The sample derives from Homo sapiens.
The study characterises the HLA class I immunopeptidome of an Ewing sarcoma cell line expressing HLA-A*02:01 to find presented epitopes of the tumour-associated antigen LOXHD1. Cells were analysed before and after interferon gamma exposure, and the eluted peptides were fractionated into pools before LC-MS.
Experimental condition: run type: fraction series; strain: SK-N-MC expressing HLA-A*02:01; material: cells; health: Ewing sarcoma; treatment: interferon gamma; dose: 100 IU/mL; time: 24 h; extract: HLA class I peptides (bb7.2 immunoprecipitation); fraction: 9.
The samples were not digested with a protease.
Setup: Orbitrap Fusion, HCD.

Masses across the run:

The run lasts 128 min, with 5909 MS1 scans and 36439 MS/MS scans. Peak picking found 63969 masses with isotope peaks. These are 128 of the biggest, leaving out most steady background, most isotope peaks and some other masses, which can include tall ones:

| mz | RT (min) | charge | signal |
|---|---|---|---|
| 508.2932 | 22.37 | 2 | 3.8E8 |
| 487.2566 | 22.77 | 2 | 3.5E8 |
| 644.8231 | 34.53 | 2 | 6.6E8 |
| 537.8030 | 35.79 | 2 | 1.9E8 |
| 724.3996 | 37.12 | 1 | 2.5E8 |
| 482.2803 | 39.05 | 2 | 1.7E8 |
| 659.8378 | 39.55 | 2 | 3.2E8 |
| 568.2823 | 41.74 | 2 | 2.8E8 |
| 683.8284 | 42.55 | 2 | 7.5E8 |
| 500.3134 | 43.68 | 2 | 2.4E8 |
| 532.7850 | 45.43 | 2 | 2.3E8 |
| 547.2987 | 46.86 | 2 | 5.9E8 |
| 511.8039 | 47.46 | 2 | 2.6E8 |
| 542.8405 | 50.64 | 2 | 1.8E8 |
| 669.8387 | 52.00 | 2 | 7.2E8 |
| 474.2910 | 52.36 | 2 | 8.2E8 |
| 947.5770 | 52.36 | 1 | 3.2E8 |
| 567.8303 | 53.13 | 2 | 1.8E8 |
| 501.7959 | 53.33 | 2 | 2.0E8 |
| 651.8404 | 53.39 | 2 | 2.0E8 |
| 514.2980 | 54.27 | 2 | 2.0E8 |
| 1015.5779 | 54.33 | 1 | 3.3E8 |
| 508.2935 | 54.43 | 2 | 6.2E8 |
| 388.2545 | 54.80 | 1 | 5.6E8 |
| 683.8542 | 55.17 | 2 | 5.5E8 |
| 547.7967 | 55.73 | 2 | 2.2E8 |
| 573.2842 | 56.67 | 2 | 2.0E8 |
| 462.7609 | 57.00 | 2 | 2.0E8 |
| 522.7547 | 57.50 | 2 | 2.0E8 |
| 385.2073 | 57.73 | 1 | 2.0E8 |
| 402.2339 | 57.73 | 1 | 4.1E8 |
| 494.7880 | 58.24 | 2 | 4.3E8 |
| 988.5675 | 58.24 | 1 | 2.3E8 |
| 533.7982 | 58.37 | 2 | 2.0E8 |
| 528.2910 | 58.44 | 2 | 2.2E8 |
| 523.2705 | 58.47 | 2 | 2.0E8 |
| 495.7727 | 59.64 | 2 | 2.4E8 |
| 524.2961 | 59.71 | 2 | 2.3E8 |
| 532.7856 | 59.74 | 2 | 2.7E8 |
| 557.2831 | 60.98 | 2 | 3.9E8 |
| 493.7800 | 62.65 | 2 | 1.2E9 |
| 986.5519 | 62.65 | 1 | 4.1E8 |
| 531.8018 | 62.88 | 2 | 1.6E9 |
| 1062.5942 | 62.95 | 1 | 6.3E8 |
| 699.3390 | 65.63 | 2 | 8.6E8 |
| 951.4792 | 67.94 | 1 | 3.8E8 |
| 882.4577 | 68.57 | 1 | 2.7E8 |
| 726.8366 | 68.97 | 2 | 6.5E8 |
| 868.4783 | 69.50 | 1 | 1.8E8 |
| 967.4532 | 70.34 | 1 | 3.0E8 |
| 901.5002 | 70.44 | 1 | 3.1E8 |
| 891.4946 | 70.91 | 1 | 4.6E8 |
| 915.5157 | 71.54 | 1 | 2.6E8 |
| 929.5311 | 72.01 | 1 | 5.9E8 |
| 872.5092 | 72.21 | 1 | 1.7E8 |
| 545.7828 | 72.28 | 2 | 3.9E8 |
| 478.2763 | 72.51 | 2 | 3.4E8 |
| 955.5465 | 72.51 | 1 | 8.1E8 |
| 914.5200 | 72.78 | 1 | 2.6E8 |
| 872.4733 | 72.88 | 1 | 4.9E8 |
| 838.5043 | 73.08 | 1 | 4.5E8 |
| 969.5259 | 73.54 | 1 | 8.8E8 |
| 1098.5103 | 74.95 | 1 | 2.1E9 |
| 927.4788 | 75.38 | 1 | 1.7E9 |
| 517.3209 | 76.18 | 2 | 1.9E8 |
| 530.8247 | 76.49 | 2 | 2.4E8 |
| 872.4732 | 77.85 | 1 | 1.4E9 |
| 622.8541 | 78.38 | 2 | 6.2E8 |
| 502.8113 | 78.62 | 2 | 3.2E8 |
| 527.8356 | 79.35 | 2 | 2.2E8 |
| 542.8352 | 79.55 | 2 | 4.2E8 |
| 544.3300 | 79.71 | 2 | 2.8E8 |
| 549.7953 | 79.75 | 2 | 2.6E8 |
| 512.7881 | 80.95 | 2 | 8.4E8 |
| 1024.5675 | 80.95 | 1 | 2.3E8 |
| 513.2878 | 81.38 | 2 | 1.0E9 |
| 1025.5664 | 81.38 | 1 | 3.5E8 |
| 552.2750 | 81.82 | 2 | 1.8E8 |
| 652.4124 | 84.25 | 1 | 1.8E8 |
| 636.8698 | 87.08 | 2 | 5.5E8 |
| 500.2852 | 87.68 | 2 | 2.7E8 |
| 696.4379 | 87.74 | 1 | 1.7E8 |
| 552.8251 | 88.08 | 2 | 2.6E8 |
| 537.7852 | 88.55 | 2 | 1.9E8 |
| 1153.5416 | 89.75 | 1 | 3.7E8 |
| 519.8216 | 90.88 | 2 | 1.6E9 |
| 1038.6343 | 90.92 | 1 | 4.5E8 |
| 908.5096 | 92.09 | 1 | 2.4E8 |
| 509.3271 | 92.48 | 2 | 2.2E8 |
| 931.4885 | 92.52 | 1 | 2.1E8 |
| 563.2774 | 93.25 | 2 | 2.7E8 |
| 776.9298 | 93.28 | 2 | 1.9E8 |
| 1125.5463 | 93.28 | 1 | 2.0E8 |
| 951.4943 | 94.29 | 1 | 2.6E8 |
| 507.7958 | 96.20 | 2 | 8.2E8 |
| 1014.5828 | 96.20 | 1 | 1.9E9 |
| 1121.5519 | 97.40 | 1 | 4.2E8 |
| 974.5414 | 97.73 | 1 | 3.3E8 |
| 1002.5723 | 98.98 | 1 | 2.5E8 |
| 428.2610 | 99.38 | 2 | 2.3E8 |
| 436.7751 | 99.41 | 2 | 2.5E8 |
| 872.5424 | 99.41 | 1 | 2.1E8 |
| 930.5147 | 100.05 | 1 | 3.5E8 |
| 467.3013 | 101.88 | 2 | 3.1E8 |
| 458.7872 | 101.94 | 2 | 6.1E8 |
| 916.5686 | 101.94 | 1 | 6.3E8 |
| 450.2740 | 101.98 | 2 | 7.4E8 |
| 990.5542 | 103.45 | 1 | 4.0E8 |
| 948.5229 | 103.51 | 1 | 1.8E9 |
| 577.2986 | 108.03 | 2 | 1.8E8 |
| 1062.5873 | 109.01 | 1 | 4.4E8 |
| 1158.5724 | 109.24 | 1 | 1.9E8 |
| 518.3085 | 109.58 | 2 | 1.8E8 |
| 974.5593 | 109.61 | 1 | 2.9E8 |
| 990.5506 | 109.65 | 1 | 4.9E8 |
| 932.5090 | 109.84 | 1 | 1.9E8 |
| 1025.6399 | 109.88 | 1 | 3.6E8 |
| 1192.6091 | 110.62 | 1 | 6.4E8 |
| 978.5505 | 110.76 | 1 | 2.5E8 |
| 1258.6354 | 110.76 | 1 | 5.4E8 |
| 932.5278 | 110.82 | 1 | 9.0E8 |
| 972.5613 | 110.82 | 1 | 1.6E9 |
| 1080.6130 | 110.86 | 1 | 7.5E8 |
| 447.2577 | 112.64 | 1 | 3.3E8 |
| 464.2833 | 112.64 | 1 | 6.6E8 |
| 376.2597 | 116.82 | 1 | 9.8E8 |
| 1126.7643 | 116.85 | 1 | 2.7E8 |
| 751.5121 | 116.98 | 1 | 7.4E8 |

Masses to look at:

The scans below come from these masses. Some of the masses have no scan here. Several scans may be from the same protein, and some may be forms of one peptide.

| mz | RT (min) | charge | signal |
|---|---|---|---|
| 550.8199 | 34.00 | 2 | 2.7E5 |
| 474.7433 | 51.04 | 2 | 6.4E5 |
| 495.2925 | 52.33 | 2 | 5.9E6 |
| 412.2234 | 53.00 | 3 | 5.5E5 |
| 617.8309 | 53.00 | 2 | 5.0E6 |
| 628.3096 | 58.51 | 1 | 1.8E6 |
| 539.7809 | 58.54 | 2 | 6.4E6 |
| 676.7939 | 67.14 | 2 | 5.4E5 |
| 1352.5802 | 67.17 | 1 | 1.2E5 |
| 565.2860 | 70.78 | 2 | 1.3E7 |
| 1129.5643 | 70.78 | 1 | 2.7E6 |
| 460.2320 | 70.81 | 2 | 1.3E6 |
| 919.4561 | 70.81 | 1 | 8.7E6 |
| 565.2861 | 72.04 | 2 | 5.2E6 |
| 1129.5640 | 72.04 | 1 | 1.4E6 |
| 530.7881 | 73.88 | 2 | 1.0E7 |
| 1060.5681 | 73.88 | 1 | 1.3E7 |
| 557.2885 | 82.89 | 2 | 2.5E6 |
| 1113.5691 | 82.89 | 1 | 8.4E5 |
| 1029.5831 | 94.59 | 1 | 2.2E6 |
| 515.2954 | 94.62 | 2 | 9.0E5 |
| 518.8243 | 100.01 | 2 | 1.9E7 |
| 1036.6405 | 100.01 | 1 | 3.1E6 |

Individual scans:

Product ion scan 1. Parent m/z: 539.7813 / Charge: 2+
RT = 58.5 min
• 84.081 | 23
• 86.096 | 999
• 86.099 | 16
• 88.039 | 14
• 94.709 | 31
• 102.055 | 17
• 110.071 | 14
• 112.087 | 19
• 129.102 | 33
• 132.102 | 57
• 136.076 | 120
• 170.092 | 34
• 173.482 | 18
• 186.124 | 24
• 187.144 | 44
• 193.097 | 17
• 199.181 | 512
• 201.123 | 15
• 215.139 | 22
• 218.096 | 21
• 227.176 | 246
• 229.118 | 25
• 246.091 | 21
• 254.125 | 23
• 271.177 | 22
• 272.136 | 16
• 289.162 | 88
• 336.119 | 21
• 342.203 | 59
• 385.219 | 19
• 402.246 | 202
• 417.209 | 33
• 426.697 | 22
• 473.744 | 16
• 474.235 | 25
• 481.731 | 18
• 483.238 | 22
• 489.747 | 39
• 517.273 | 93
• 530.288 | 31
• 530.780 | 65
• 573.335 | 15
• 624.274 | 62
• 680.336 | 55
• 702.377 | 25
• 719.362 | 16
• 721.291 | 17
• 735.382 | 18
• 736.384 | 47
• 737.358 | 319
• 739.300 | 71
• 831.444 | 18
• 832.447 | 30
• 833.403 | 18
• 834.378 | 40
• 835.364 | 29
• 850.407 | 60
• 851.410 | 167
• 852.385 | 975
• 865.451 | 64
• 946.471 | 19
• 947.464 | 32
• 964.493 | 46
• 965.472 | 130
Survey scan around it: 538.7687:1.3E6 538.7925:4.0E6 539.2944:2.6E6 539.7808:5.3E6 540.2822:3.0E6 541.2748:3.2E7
Proposed peptide: LLDGYDNRL
P(correct): 99%
Annotation:
86.096	L/I immonium
88.039	D immonium
112.087	R-NH3 immonium
132.102	y1
136.076	Y immonium
199.181	a2
201.123	LD-CO internal
227.176	b2
229.118	LD internal
271.177	y2-NH3
336.119	DGY internal
342.203	b3
385.219	y3-NH3
402.246	y3
426.697	y7++
474.235	b8++
483.238	y8++
517.273	y4
530.780	parent-H2O++
680.336	y5
737.358	y6
834.378	y7-H2O
835.364	y7-NH3
852.385	y7
947.464	b8
965.472	y8

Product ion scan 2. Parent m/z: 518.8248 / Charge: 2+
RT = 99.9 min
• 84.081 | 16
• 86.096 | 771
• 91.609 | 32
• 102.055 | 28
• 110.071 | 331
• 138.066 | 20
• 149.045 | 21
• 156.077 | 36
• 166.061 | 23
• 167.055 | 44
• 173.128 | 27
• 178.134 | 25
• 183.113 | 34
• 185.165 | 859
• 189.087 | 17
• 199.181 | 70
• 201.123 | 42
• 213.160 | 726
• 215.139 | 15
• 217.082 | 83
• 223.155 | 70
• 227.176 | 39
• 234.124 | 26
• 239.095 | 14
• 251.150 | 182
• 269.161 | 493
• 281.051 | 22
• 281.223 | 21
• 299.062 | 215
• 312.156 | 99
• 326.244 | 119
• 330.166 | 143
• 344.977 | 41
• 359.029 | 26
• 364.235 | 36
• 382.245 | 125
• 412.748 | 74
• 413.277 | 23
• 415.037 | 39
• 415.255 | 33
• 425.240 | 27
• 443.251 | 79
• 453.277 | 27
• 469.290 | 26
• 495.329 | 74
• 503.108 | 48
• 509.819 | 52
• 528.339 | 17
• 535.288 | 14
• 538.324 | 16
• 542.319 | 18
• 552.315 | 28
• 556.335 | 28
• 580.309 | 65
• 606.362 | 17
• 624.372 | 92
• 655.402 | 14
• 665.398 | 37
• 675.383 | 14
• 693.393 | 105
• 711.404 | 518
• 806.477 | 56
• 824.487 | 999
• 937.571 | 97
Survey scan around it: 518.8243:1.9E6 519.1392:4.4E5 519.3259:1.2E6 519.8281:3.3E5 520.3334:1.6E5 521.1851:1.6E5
Proposed peptide: VLLSEILHL
P(correct): 99%
Annotation:
86.096	L/I immonium
102.055	E immonium
110.071	H immonium
173.128	LS-CO internal
183.113	LS-H2O internal
185.165	a2
189.087	SE-CO internal
199.181	LL-CO internal
201.123	LS internal
213.160	b2
217.082	SE internal
227.176	LL internal
251.150	y2-H2O
269.161	y2
312.156	LSE-H2O internal
326.244	b3
330.166	LSE internal
364.235	y3-H2O
382.245	y3
412.748	y7++
413.277	b4
443.251	LLSE internal
453.277	b8++
469.290	y8++
495.329	y4
509.819	parent-H2O++
542.319	b5
606.362	y5-H2O
624.372	y5
655.402	b6
693.393	y6-H2O
711.404	y6
806.477	y7-H2O
824.487	y7
937.571	y8

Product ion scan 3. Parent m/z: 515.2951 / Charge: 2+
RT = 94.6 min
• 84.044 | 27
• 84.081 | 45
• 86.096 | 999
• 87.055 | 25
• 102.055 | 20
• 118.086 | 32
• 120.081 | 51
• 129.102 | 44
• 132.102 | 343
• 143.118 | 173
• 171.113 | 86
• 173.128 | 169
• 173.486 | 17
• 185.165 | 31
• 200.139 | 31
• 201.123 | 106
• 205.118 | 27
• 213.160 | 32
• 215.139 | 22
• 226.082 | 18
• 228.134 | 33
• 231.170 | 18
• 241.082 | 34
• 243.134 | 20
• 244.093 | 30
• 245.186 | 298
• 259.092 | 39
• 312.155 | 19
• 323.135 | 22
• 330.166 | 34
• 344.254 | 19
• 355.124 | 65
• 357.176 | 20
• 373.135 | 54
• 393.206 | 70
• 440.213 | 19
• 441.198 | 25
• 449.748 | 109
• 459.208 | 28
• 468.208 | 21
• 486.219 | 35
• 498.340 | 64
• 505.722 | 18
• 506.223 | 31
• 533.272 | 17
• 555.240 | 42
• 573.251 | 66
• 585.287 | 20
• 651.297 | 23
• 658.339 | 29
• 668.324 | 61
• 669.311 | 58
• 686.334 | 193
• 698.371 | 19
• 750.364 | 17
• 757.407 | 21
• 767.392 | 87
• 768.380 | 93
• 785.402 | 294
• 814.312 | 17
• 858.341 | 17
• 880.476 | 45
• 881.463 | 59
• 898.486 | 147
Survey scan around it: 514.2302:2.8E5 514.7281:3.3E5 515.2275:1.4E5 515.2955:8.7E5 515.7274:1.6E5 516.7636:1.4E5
Proposed peptide: SLEENIVIL
P(correct): 99%
Annotation:
84.044	E-H2O immonium
86.096	L/I immonium
87.055	N immonium
102.055	E immonium
132.102	y1
173.128	a2
185.165	IV-CO internal
200.139	NI-CO internal
201.123	b2
213.160	IV internal
215.139	LE-CO internal
226.082	EN-H2O internal
228.134	NI internal
241.082	EE-H2O internal
243.134	LE internal
244.093	EN internal
245.186	y2
259.092	EE internal
312.155	b3-H2O
330.166	b3
344.254	y3
355.124	EEN-H2O internal
357.176	ENI internal
373.135	EEN internal
441.198	b4-H2O
459.208	b4
486.219	LEEN internal
555.240	b5-H2O
573.251	b5
658.339	a6
668.324	b6-H2O
669.311	b6-NH3
686.334	b6
757.407	a7
767.392	b7-H2O
768.380	b7-NH3
785.402	b7
880.476	b8-H2O
881.463	b8-NH3
898.486	b8

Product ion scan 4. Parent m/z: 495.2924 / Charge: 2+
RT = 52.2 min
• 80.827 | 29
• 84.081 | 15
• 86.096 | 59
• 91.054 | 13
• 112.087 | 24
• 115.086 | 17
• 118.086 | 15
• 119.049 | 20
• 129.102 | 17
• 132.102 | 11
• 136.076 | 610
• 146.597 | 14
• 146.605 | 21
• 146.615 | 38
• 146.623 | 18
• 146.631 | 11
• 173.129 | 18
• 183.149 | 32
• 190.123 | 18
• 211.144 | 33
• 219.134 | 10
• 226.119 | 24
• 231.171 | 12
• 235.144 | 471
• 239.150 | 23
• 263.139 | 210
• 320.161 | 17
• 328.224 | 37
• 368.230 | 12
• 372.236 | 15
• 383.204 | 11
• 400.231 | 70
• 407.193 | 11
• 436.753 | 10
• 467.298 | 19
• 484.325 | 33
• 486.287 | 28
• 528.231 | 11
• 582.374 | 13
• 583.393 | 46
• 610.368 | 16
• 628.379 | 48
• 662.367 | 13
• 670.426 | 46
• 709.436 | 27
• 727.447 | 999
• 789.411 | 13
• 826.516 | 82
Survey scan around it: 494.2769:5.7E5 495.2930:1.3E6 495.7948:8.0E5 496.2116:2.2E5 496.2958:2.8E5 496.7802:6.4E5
Proposed peptide: YVGSVRPLV
P(correct): 99%
Annotation:
86.096	L/I immonium
112.087	R-NH3 immonium
118.086	y1
136.076	Y immonium
183.149	PL-CO internal
211.144	PL internal
231.171	y2
235.144	a2
263.139	b2
320.161	b3
328.224	y3
400.231	GSVR internal
407.193	b4
436.753	b8++
467.298	y4-NH3
484.325	y4
486.287	parent-H2O++
583.393	y5
662.367	b6
670.426	y6
709.436	y7-H2O
727.447	y7
826.516	y8

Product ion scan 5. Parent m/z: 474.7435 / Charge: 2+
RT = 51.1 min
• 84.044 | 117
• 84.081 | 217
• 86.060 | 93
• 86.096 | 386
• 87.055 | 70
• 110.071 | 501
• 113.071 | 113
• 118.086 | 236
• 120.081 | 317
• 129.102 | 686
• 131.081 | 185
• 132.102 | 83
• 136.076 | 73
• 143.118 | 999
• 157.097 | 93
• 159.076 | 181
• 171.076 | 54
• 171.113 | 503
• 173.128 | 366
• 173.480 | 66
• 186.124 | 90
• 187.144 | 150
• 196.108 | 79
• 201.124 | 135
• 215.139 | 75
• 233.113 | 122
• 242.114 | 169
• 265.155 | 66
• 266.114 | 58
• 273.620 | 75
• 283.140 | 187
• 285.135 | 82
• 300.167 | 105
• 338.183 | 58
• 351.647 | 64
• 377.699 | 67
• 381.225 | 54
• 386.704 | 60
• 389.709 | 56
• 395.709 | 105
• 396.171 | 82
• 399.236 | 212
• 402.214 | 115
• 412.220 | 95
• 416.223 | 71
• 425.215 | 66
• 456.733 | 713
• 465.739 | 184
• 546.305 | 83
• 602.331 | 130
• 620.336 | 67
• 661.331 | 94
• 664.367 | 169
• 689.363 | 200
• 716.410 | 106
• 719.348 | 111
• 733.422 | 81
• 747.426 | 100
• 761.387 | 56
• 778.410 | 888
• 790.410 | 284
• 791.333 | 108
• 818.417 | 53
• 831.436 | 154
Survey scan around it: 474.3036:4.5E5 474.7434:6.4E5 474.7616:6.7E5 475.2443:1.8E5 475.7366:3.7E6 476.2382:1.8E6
Proposed peptide: GTTSSLHFV
P(correct): 99%
Annotation:
86.096	L/I immonium
110.071	H immonium
118.086	y1
120.081	F immonium
131.081	a2
159.076	b2
242.114	b3-H2O
265.155	y2
338.183	SLH internal
386.704	y7-H2O++
395.709	y7++
402.214	y3
425.215	SSLH internal
465.739	parent-H2O++
602.331	y5
689.363	y6
790.410	y7

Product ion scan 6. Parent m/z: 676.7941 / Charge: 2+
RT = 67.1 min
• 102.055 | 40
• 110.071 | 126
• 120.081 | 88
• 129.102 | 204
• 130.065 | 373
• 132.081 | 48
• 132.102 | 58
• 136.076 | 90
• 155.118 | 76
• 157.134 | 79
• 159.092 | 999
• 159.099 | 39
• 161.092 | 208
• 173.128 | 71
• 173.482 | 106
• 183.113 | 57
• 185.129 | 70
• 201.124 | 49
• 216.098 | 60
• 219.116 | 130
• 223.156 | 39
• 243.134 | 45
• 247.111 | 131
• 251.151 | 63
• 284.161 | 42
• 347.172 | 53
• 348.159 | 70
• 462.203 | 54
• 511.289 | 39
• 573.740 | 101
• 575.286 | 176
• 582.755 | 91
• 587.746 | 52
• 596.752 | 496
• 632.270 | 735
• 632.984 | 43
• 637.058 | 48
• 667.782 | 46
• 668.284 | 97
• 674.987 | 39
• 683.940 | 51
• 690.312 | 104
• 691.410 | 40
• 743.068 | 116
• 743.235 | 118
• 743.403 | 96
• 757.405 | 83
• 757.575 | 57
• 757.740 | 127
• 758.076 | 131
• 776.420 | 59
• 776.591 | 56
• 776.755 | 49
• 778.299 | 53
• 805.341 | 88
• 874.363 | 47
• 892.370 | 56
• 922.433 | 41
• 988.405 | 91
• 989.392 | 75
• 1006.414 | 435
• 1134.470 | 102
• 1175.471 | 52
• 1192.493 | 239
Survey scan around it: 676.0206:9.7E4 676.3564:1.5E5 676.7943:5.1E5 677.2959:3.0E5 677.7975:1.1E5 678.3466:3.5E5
Proposed peptide: M(+15.99)VTNLDDSNWAA
P(correct): 99%
Annotation:
159.092	W immonium
161.092	y2
173.128	VT-CO internal
183.113	b2-CH4SO
201.124	VT internal
216.098	TN internal
219.116	a2
247.111	b2
284.161	b3-CH4SO
347.172	y3
348.159	b3
462.203	b4
511.289	b5-CH4SO
575.286	b5
667.782	parent-H2O++
668.284	parent-NH3++
690.312	b6
778.299	y7
805.341	b7
874.363	b8-H2O
892.370	b8
988.405	b9-H2O
989.392	b9-NH3
1006.414	b9
1175.471	b10-NH3
1192.493	b10

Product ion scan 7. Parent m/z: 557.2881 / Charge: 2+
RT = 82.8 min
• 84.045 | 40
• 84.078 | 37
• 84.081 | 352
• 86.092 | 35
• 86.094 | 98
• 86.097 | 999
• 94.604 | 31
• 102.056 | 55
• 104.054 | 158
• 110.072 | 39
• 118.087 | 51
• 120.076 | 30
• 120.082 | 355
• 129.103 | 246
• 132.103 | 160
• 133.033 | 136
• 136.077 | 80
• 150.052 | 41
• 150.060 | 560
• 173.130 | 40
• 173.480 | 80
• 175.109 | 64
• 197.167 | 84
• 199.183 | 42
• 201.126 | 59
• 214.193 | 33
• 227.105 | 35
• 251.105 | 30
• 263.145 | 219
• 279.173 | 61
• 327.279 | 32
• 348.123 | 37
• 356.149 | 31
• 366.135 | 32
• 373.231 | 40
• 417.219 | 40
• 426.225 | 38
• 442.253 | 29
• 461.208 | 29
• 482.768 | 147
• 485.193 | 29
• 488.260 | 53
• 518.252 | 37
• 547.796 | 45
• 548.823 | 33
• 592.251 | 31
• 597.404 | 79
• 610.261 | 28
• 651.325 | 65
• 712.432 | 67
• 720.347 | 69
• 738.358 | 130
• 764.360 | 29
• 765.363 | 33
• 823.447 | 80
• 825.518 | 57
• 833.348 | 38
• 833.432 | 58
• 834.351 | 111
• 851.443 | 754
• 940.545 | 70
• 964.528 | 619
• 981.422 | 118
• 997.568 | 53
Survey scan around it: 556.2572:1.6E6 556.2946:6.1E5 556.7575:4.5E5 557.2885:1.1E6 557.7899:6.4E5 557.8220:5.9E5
Proposed peptide: KIMDYSLLM
P(correct): 99%
Annotation:
84.081	K-NH3 immonium
86.097	L/I immonium
104.054	M immonium
136.077	Y immonium
150.060	y1
173.130	SL-CO internal
201.126	SL internal
214.193	a2
251.105	YS internal
263.145	y2
348.123	DYS-H2O internal
366.135	DYS internal
373.231	b3
417.219	b7-H2O++
426.225	b7++
482.768	b8++
488.260	b4
651.325	b5
720.347	b6-H2O
738.358	b6
823.447	a7
833.432	b7-H2O
851.443	b7
964.528	b8
Another precursor seems to contribute: KLLEIDIDGV/2 at m/z 557.82, with y1 118.087, y2 175.109, y5 518.252, b5 597.404, b6 712.432, b7 825.518, b8 940.545, b9 997.568

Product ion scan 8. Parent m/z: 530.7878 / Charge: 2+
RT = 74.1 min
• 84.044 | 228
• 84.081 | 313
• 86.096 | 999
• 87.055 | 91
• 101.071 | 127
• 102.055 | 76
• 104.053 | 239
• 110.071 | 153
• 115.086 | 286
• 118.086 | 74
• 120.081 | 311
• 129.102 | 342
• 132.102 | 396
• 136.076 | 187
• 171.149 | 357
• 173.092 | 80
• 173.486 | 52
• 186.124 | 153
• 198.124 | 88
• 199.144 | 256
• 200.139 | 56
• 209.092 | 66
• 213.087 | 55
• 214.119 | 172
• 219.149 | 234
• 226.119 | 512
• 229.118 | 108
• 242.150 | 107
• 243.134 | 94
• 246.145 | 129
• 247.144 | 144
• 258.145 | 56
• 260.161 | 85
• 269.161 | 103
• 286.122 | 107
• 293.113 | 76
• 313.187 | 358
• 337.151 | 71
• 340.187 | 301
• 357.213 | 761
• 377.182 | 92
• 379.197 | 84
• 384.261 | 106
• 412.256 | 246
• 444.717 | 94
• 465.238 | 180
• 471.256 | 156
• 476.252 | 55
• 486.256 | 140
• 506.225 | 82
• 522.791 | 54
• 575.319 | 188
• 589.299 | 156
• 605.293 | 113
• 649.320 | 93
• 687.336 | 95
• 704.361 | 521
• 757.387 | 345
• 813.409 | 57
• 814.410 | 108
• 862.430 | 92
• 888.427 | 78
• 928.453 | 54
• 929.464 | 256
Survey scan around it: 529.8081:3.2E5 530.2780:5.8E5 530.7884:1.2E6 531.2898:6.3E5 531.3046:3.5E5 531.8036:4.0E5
Proposed peptide: VVNVYEPQL
P(correct): 99%
Annotation:
84.044	E-H2O immonium
86.096	L/I immonium
87.055	N immonium
101.071	Q immonium
102.055	E immonium
132.102	y1
136.076	Y immonium
171.149	a2
186.124	VN-CO internal
198.124	PQ-CO internal
199.144	b2
214.119	VN internal
226.119	PQ internal
242.150	y2-H2O
243.134	y2-NH3
260.161	y2
293.113	YE internal
313.187	b3
340.187	y3-NH3
357.213	y3
377.182	NVY internal
384.261	a4
412.256	b4
476.252	VNVY internal
486.256	y4
506.225	NVYE internal
575.319	b5
649.320	y5
687.336	b6-NH3
704.361	b6
862.430	y7
929.464	b8
Another precursor seems to contribute: FVIDNPQNI/2 at m/z 530.28, with y2 246.145, b2 247.144, y4 471.256, b5 589.299, y7 813.409, b7 814.410, b8 928.453

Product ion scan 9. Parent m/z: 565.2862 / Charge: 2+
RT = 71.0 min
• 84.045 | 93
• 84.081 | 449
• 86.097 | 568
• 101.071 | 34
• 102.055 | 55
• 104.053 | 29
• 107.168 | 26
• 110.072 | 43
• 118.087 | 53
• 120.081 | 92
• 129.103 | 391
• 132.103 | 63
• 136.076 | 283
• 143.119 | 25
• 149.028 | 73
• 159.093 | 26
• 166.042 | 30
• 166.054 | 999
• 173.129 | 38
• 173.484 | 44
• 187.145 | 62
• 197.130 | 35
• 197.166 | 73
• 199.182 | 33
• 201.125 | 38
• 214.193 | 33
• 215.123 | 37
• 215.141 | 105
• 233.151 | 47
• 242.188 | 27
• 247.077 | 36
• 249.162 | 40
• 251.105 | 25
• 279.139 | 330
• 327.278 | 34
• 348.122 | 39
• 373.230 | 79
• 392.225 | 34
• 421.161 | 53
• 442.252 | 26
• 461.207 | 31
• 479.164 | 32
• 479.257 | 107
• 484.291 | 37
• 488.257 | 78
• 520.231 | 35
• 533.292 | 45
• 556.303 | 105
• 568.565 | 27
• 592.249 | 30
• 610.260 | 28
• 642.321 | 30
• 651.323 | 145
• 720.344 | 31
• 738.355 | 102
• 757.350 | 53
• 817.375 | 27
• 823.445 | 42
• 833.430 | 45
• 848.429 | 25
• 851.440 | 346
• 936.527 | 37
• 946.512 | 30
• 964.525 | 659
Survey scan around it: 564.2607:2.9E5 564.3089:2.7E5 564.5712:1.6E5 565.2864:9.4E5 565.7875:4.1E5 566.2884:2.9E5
Against scan 7, the neutral mass is about 16.00 Da heavier. The peaks in common include scan 7's b3, b4, b5, b6, b7 and b8. Shifted by that mass: that scan's y1 to 166.054, y2 to 279.139.
Proposed peptide: KIMDYSLLM(+15.99)
P(correct): 99%
Annotation:
84.081	K-NH3 immonium
86.097	L/I immonium
102.055	y1-CH4SO
104.053	M immonium
136.076	Y immonium
166.054	y1
173.129	SL-CO internal
201.125	SL internal
214.193	a2
215.141	y2-CH4SO
242.188	b2
247.077	MD internal
251.105	YS internal
279.139	y2
373.230	b3
392.225	y3
479.257	y4
488.257	b4
533.292	parent-CH4SO++
642.321	y5
651.323	b5
720.344	b6-H2O
738.355	b6
757.350	y6
823.445	a7
833.430	b7-H2O
851.440	b7
936.527	a8
946.512	b8-H2O
964.525	b8

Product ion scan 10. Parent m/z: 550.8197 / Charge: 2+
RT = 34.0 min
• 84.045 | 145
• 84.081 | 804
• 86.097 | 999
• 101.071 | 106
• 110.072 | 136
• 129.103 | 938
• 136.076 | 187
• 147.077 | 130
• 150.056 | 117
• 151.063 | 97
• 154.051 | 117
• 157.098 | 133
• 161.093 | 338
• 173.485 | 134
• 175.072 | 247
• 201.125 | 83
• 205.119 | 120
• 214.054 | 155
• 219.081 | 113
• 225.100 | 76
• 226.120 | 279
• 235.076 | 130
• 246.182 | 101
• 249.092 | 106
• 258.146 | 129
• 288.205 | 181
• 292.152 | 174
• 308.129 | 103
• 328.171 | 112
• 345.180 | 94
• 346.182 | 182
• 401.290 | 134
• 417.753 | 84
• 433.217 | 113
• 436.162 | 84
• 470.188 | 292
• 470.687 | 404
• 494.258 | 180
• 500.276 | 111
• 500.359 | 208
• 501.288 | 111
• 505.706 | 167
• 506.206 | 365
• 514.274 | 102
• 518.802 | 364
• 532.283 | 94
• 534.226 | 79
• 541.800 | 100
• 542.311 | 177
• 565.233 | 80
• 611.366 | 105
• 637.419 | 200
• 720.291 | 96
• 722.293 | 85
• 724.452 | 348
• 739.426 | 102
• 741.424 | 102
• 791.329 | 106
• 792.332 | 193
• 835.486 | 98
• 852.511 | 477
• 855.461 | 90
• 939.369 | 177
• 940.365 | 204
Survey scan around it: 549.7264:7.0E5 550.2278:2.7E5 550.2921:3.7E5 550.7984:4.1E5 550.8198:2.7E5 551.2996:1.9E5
Proposed peptide: KLQEELNKV
P(correct): 90%
Annotation:
84.045	E-H2O immonium
84.081	K-NH3 immonium
86.097	L/I immonium
101.071	Q immonium
246.182	y2
542.311	parent-NH3++
741.424	b6
855.461	b7

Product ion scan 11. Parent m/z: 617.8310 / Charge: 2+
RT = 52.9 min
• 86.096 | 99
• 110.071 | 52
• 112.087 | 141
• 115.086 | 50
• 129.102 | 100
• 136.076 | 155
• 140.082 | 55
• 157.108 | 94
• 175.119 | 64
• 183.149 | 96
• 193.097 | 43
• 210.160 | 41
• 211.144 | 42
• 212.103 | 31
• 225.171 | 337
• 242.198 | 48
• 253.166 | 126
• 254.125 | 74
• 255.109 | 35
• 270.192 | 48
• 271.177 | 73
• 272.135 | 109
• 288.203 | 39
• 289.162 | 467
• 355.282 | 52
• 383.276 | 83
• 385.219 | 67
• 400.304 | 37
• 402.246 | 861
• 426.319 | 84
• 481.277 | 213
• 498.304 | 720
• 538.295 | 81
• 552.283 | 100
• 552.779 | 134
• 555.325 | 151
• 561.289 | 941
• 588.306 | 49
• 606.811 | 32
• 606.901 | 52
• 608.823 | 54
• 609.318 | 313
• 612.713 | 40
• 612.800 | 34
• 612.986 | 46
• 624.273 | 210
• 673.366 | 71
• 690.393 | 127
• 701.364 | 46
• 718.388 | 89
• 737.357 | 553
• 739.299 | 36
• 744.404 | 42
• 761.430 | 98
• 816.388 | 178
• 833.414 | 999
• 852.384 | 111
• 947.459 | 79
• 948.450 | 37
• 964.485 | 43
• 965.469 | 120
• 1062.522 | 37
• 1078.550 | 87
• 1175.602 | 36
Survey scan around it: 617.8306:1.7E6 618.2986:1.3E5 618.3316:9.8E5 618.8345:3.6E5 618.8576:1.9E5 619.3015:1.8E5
Compared with scan 1, the neutral mass is about 156.10 Da heavier. Recurring here: that scan's y3, y6, y7 and y8. Moved by the same mass, divided by the ion's charge: that scan's b2 to 383.276 (b3 here), b3 to 498.304 (b4 here), b8++ to 552.283 (b9++ here), y1 to 288.203 (y2 here).
Proposed peptide: RLLDGYDNRL
P(correct): 99%
Annotation:
86.096	L/I immonium
112.087	R-NH3 immonium
136.076	Y immonium
242.198	a2
253.166	b2-NH3
270.192	b2
271.177	y2-NH3
288.203	y2
355.282	a3
383.276	b3
385.219	y3-NH3
402.246	y3
481.277	b4-NH3
498.304	b4
538.295	b5-NH3
552.283	b9++
555.325	b5
608.823	parent-H2O++
609.318	parent-NH3++
690.393	a6
701.364	b6-NH3
718.388	b6
737.357	y6
816.388	b7-NH3
833.414	b7
852.384	y7
947.459	b8
948.450	y8-NH3
965.469	y8
1078.550	y9

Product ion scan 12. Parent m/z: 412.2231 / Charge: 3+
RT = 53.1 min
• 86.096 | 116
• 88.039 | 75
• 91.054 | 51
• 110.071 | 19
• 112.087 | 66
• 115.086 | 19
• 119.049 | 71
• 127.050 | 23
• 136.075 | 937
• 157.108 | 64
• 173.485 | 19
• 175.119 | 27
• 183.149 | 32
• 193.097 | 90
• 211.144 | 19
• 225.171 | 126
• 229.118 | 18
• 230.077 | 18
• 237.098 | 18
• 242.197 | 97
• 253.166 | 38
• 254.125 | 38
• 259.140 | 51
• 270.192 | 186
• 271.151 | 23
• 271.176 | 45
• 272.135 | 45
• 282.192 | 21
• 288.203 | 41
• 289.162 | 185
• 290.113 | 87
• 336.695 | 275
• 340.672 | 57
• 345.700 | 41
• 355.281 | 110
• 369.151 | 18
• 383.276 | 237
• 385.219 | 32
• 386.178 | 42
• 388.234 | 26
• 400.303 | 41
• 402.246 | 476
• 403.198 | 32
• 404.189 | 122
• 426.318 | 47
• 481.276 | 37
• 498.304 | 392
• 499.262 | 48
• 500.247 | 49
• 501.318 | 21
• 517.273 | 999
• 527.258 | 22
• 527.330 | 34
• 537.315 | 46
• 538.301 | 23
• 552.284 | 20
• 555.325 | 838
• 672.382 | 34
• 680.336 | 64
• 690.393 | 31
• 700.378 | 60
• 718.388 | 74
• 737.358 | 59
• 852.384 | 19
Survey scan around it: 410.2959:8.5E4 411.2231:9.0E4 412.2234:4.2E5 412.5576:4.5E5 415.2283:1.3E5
Same neutral mass as scan 11, in a different charge state and at about the same time. Shared peaks include scan 11's b4, b5, b6, b9++, y2, y3, y6 and y7.
Proposed peptide: RLLDGYDNRL
P(correct): 99%
Annotation:
86.096	L/I immonium
88.039	D immonium
112.087	R-NH3 immonium
136.075	Y immonium
229.118	LD internal
230.077	DN internal
242.197	a2
253.166	b2-NH3
259.140	y4++
270.192	b2
271.151	NR internal
271.176	y2-NH3
288.203	y2
340.672	y5++
355.281	a3
383.276	b3
385.219	y3-NH3
386.178	DNR internal
402.246	y3
481.276	b4-NH3
498.304	b4
499.262	y4-H2O
500.247	y4-NH3
517.273	y4
527.330	a5
537.315	b5-H2O
538.301	b5-NH3
552.284	b9++
555.325	b5
680.336	y5
690.393	a6
700.378	b6-H2O
718.388	b6
737.358	y6
852.384	y7

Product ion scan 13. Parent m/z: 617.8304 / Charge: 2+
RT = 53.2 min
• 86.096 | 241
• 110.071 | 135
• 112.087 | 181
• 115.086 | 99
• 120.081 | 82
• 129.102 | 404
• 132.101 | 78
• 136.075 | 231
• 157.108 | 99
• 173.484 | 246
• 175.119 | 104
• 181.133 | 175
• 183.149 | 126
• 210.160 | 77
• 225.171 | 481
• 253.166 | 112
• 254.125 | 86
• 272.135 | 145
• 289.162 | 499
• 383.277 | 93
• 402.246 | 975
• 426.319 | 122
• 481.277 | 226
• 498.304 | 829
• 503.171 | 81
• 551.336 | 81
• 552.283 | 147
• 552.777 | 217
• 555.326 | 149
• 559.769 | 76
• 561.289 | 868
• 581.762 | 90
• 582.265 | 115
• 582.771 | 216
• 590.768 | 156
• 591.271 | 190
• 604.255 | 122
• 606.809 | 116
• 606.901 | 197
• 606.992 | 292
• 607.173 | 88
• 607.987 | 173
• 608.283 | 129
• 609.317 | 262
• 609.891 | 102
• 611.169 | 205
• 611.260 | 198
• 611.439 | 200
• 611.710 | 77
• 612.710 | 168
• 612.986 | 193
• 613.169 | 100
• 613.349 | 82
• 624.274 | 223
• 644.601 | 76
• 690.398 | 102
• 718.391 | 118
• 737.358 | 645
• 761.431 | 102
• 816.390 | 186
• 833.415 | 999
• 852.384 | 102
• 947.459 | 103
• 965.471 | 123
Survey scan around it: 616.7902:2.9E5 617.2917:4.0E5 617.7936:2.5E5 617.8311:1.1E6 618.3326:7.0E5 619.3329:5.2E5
The same precursor as scan 11 and at about the same time. Shared peaks include that scan's b6, b7, b8, b9++, y3, y6, y7 and y8.
Proposed peptide: RLLDGYDNRL
P(correct): 99%
Annotation:
86.096	L/I immonium
112.087	R-NH3 immonium
132.101	y1
136.075	Y immonium
253.166	b2-NH3
383.277	b3
402.246	y3
481.277	b4-NH3
498.304	b4
552.283	b9++
555.326	b5
609.317	parent-NH3++
690.398	a6
718.391	b6
737.358	y6
816.390	b7-NH3
833.415	b7
852.384	y7
947.459	b8
965.471	y8

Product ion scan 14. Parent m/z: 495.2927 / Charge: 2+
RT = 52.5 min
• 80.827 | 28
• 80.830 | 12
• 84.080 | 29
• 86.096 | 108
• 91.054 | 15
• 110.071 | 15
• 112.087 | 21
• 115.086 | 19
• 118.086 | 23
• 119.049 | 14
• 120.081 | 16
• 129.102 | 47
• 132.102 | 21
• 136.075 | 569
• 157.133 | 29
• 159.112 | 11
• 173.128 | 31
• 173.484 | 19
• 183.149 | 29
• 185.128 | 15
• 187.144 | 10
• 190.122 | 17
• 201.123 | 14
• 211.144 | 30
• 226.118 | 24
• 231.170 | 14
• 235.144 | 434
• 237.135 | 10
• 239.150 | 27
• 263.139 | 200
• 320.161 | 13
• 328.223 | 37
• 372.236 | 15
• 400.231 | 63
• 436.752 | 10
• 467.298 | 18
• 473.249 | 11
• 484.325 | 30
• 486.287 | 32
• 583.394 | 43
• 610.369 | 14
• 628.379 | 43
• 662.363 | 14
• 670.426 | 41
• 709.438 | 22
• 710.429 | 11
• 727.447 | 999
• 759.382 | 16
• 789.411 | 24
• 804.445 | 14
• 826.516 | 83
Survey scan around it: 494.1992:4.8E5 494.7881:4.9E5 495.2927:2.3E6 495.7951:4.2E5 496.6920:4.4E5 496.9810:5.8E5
The same precursor as scan 4 and at about the same time. Shared peaks include that scan's y1, y2, y3, y4, y5, y6, y7 and y8.
Proposed peptide: YVGSVRPLV
P(correct): 99%
Annotation:
86.096	L/I immonium
112.087	R-NH3 immonium
118.086	y1
136.075	Y immonium
183.149	PL-CO internal
211.144	PL internal
231.170	y2
235.144	a2
263.139	b2
320.161	b3
328.223	y3
400.231	GSVR internal
436.752	b8++
467.298	y4-NH3
484.325	y4
486.287	parent-H2O++
583.394	y5
662.363	b6
670.426	y6
709.438	y7-H2O
727.447	y7
826.516	y8

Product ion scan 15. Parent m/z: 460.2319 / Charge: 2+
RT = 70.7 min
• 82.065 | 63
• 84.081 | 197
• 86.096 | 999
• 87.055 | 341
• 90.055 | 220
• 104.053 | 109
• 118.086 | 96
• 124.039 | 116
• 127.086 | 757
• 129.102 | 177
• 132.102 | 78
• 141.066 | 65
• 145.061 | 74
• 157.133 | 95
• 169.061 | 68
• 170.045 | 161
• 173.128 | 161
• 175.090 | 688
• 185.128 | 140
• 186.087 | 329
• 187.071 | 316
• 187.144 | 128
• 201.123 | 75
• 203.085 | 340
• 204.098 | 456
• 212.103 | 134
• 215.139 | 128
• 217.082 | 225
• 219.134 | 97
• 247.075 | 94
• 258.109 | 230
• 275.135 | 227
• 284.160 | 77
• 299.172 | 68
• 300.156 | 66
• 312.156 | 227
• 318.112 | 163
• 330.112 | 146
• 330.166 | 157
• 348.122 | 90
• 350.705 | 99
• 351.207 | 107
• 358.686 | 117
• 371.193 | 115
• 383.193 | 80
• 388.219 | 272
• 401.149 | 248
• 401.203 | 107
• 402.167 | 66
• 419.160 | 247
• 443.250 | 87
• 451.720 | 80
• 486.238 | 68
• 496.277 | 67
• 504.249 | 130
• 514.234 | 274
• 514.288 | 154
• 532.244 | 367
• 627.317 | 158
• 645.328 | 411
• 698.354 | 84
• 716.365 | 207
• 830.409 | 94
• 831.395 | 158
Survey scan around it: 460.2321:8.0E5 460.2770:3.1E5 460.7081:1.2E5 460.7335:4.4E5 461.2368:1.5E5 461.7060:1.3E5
Proposed peptide: AMDTILANA
P(correct): 99%
Annotation:
86.096	L/I immonium
87.055	N immonium
90.055	y1
104.053	M immonium
157.133	LA-CO internal
175.090	a2
185.128	LA internal
186.087	y2-H2O
187.071	y2-NH3
187.144	TI-CO internal
203.085	b2
204.098	y2
215.139	TI internal
217.082	DT internal
247.075	MD internal
258.109	y3-NH3
275.135	y3
299.172	LAN internal
312.156	DTI-H2O internal
318.112	b3
330.112	MDT-H2O internal
330.166	DTI internal
348.122	MDT internal
371.193	y4-NH3
388.219	y4
401.149	b4-H2O
419.160	b4
443.250	DTIL internal
451.720	parent-NH3++
504.249	a5
514.234	b5-H2O
532.244	b5
627.317	b6-H2O
645.328	b6
698.354	b7-H2O
716.365	b7
830.409	b8
831.395	y8-NH3

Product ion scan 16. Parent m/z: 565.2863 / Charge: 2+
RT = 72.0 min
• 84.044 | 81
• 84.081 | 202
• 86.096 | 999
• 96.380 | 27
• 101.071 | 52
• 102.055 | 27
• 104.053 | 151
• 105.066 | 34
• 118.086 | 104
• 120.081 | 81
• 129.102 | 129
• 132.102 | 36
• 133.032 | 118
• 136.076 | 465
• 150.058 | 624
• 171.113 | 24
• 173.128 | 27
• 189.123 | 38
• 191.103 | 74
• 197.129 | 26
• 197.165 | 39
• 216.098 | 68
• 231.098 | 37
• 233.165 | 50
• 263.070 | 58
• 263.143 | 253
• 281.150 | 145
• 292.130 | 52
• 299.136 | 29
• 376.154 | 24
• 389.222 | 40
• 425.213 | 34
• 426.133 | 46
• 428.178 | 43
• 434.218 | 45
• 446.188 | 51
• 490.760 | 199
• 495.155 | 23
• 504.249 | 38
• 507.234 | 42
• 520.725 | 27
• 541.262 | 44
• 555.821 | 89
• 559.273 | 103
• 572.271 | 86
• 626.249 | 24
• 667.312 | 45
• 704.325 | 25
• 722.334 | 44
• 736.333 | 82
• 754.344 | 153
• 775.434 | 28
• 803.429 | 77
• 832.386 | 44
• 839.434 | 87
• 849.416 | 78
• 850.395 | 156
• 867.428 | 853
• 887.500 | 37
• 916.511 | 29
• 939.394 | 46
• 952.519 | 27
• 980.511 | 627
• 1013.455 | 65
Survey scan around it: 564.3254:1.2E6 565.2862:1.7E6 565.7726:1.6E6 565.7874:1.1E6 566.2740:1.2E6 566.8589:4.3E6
Against scan 7, the neutral mass is about 16.00 Da heavier. The peaks in common include scan 7's y1 and y2. Shifted by that mass: that scan's b3 to 389.222, b4 to 504.249, b5 to 667.312, b6 to 754.344, b7 to 867.428.
Proposed peptide: KIM(+15.99)DYSLLM
P(correct): 99%
Annotation:
84.081	K-NH3 immonium
86.096	L/I immonium
104.053	M immonium
136.076	Y immonium
150.058	y1
263.070	M(+15.99)D internal
263.143	y2
376.154	IM(+15.99)D internal
389.222	b3
425.213	b7-H2O++
426.133	M(+15.99)DY internal
434.218	b7++
490.760	b8++
504.249	b4
667.312	b5
736.333	b6-H2O
754.344	b6
803.429	b7-CH4SO
839.434	a7
849.416	b7-H2O
850.395	b7-NH3
867.428	b7
916.511	b8-CH4SO
952.519	a8
980.511	b8
Another precursor seems to contribute: SQTEIYQYV/2 at m/z 565.77, with y1 118.086, b2 216.098, y2 281.150, b4 446.188, b5 559.273, y4 572.271, b6 722.334, b8 1013.455

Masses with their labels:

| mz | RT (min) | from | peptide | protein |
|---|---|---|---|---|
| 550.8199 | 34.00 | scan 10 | KLQEELNKV | HMMR |
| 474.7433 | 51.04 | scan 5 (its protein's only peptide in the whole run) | GTTSSLHFV | GRSF1 (rests on one peptide) |
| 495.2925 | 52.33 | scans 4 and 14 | YVGSVRPLV | NUP107 |
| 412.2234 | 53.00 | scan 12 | RLLDGYDNRL | GABRA1 (or a close relative) |
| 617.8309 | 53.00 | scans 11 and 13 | RLLDGYDNRL | GABRA1 (or a close relative) |
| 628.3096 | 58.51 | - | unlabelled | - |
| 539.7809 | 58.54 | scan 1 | LLDGYDNRL | GABRA1 (or a close relative) |
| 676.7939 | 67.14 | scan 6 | M(+15.99)VTNLDDSNWAA | NUP107 |
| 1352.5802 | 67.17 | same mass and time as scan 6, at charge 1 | M(+15.99)VTNLDDSNWAA | NUP107 |
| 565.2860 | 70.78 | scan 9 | KIMDYSLLM(+15.99) | PIPSL (or a close relative) |
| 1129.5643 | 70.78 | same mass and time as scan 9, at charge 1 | KIMDYSLLM(+15.99) | PIPSL (or a close relative) |
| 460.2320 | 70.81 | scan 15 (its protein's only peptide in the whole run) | AMDTILANA | GNPDA1 (or a close relative) (rests on one peptide) |
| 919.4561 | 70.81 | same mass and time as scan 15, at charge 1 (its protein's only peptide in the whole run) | AMDTILANA | GNPDA1 (or a close relative) (rests on one peptide) |
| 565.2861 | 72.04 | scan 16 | KIM(+15.99)DYSLLM | PIPSL (or a close relative) |
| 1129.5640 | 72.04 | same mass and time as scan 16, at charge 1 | KIM(+15.99)DYSLLM | PIPSL (or a close relative) |
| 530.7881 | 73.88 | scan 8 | VVNVYEPQL | UAP1 |
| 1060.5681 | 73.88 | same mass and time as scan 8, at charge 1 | VVNVYEPQL | UAP1 |
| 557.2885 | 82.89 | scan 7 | KIMDYSLLM | PIPSL (or a close relative) |
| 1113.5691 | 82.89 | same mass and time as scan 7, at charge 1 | KIMDYSLLM | PIPSL (or a close relative) |
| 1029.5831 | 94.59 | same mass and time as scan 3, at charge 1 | SLEENIVIL | HMMR |
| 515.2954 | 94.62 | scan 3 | SLEENIVIL | HMMR |
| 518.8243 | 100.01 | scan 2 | VLLSEILHL | EIF4G3 |
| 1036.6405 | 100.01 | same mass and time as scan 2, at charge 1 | VLLSEILHL | EIF4G3 |

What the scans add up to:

- Scans 1, 11, 12 and 13: 2 peptides of Gamma-aminobutyric acid receptor subunit alpha-1 (GABRA1, P14867). These scans cover residues 48-57 of its 456 residues. Each could also come from a close relative.
- Scans 3 and 10: 2 peptides of Hyaluronan mediated motility receptor (HMMR, O75330). These scans cover residues 274-282 and 671-679 of its 724 residues.
- Scans 4, 6 and 14: 2 peptides of Nuclear pore complex protein Nup107 (NUP107, P57740). These scans cover residues 101-112 and 312-320 of its 925 residues.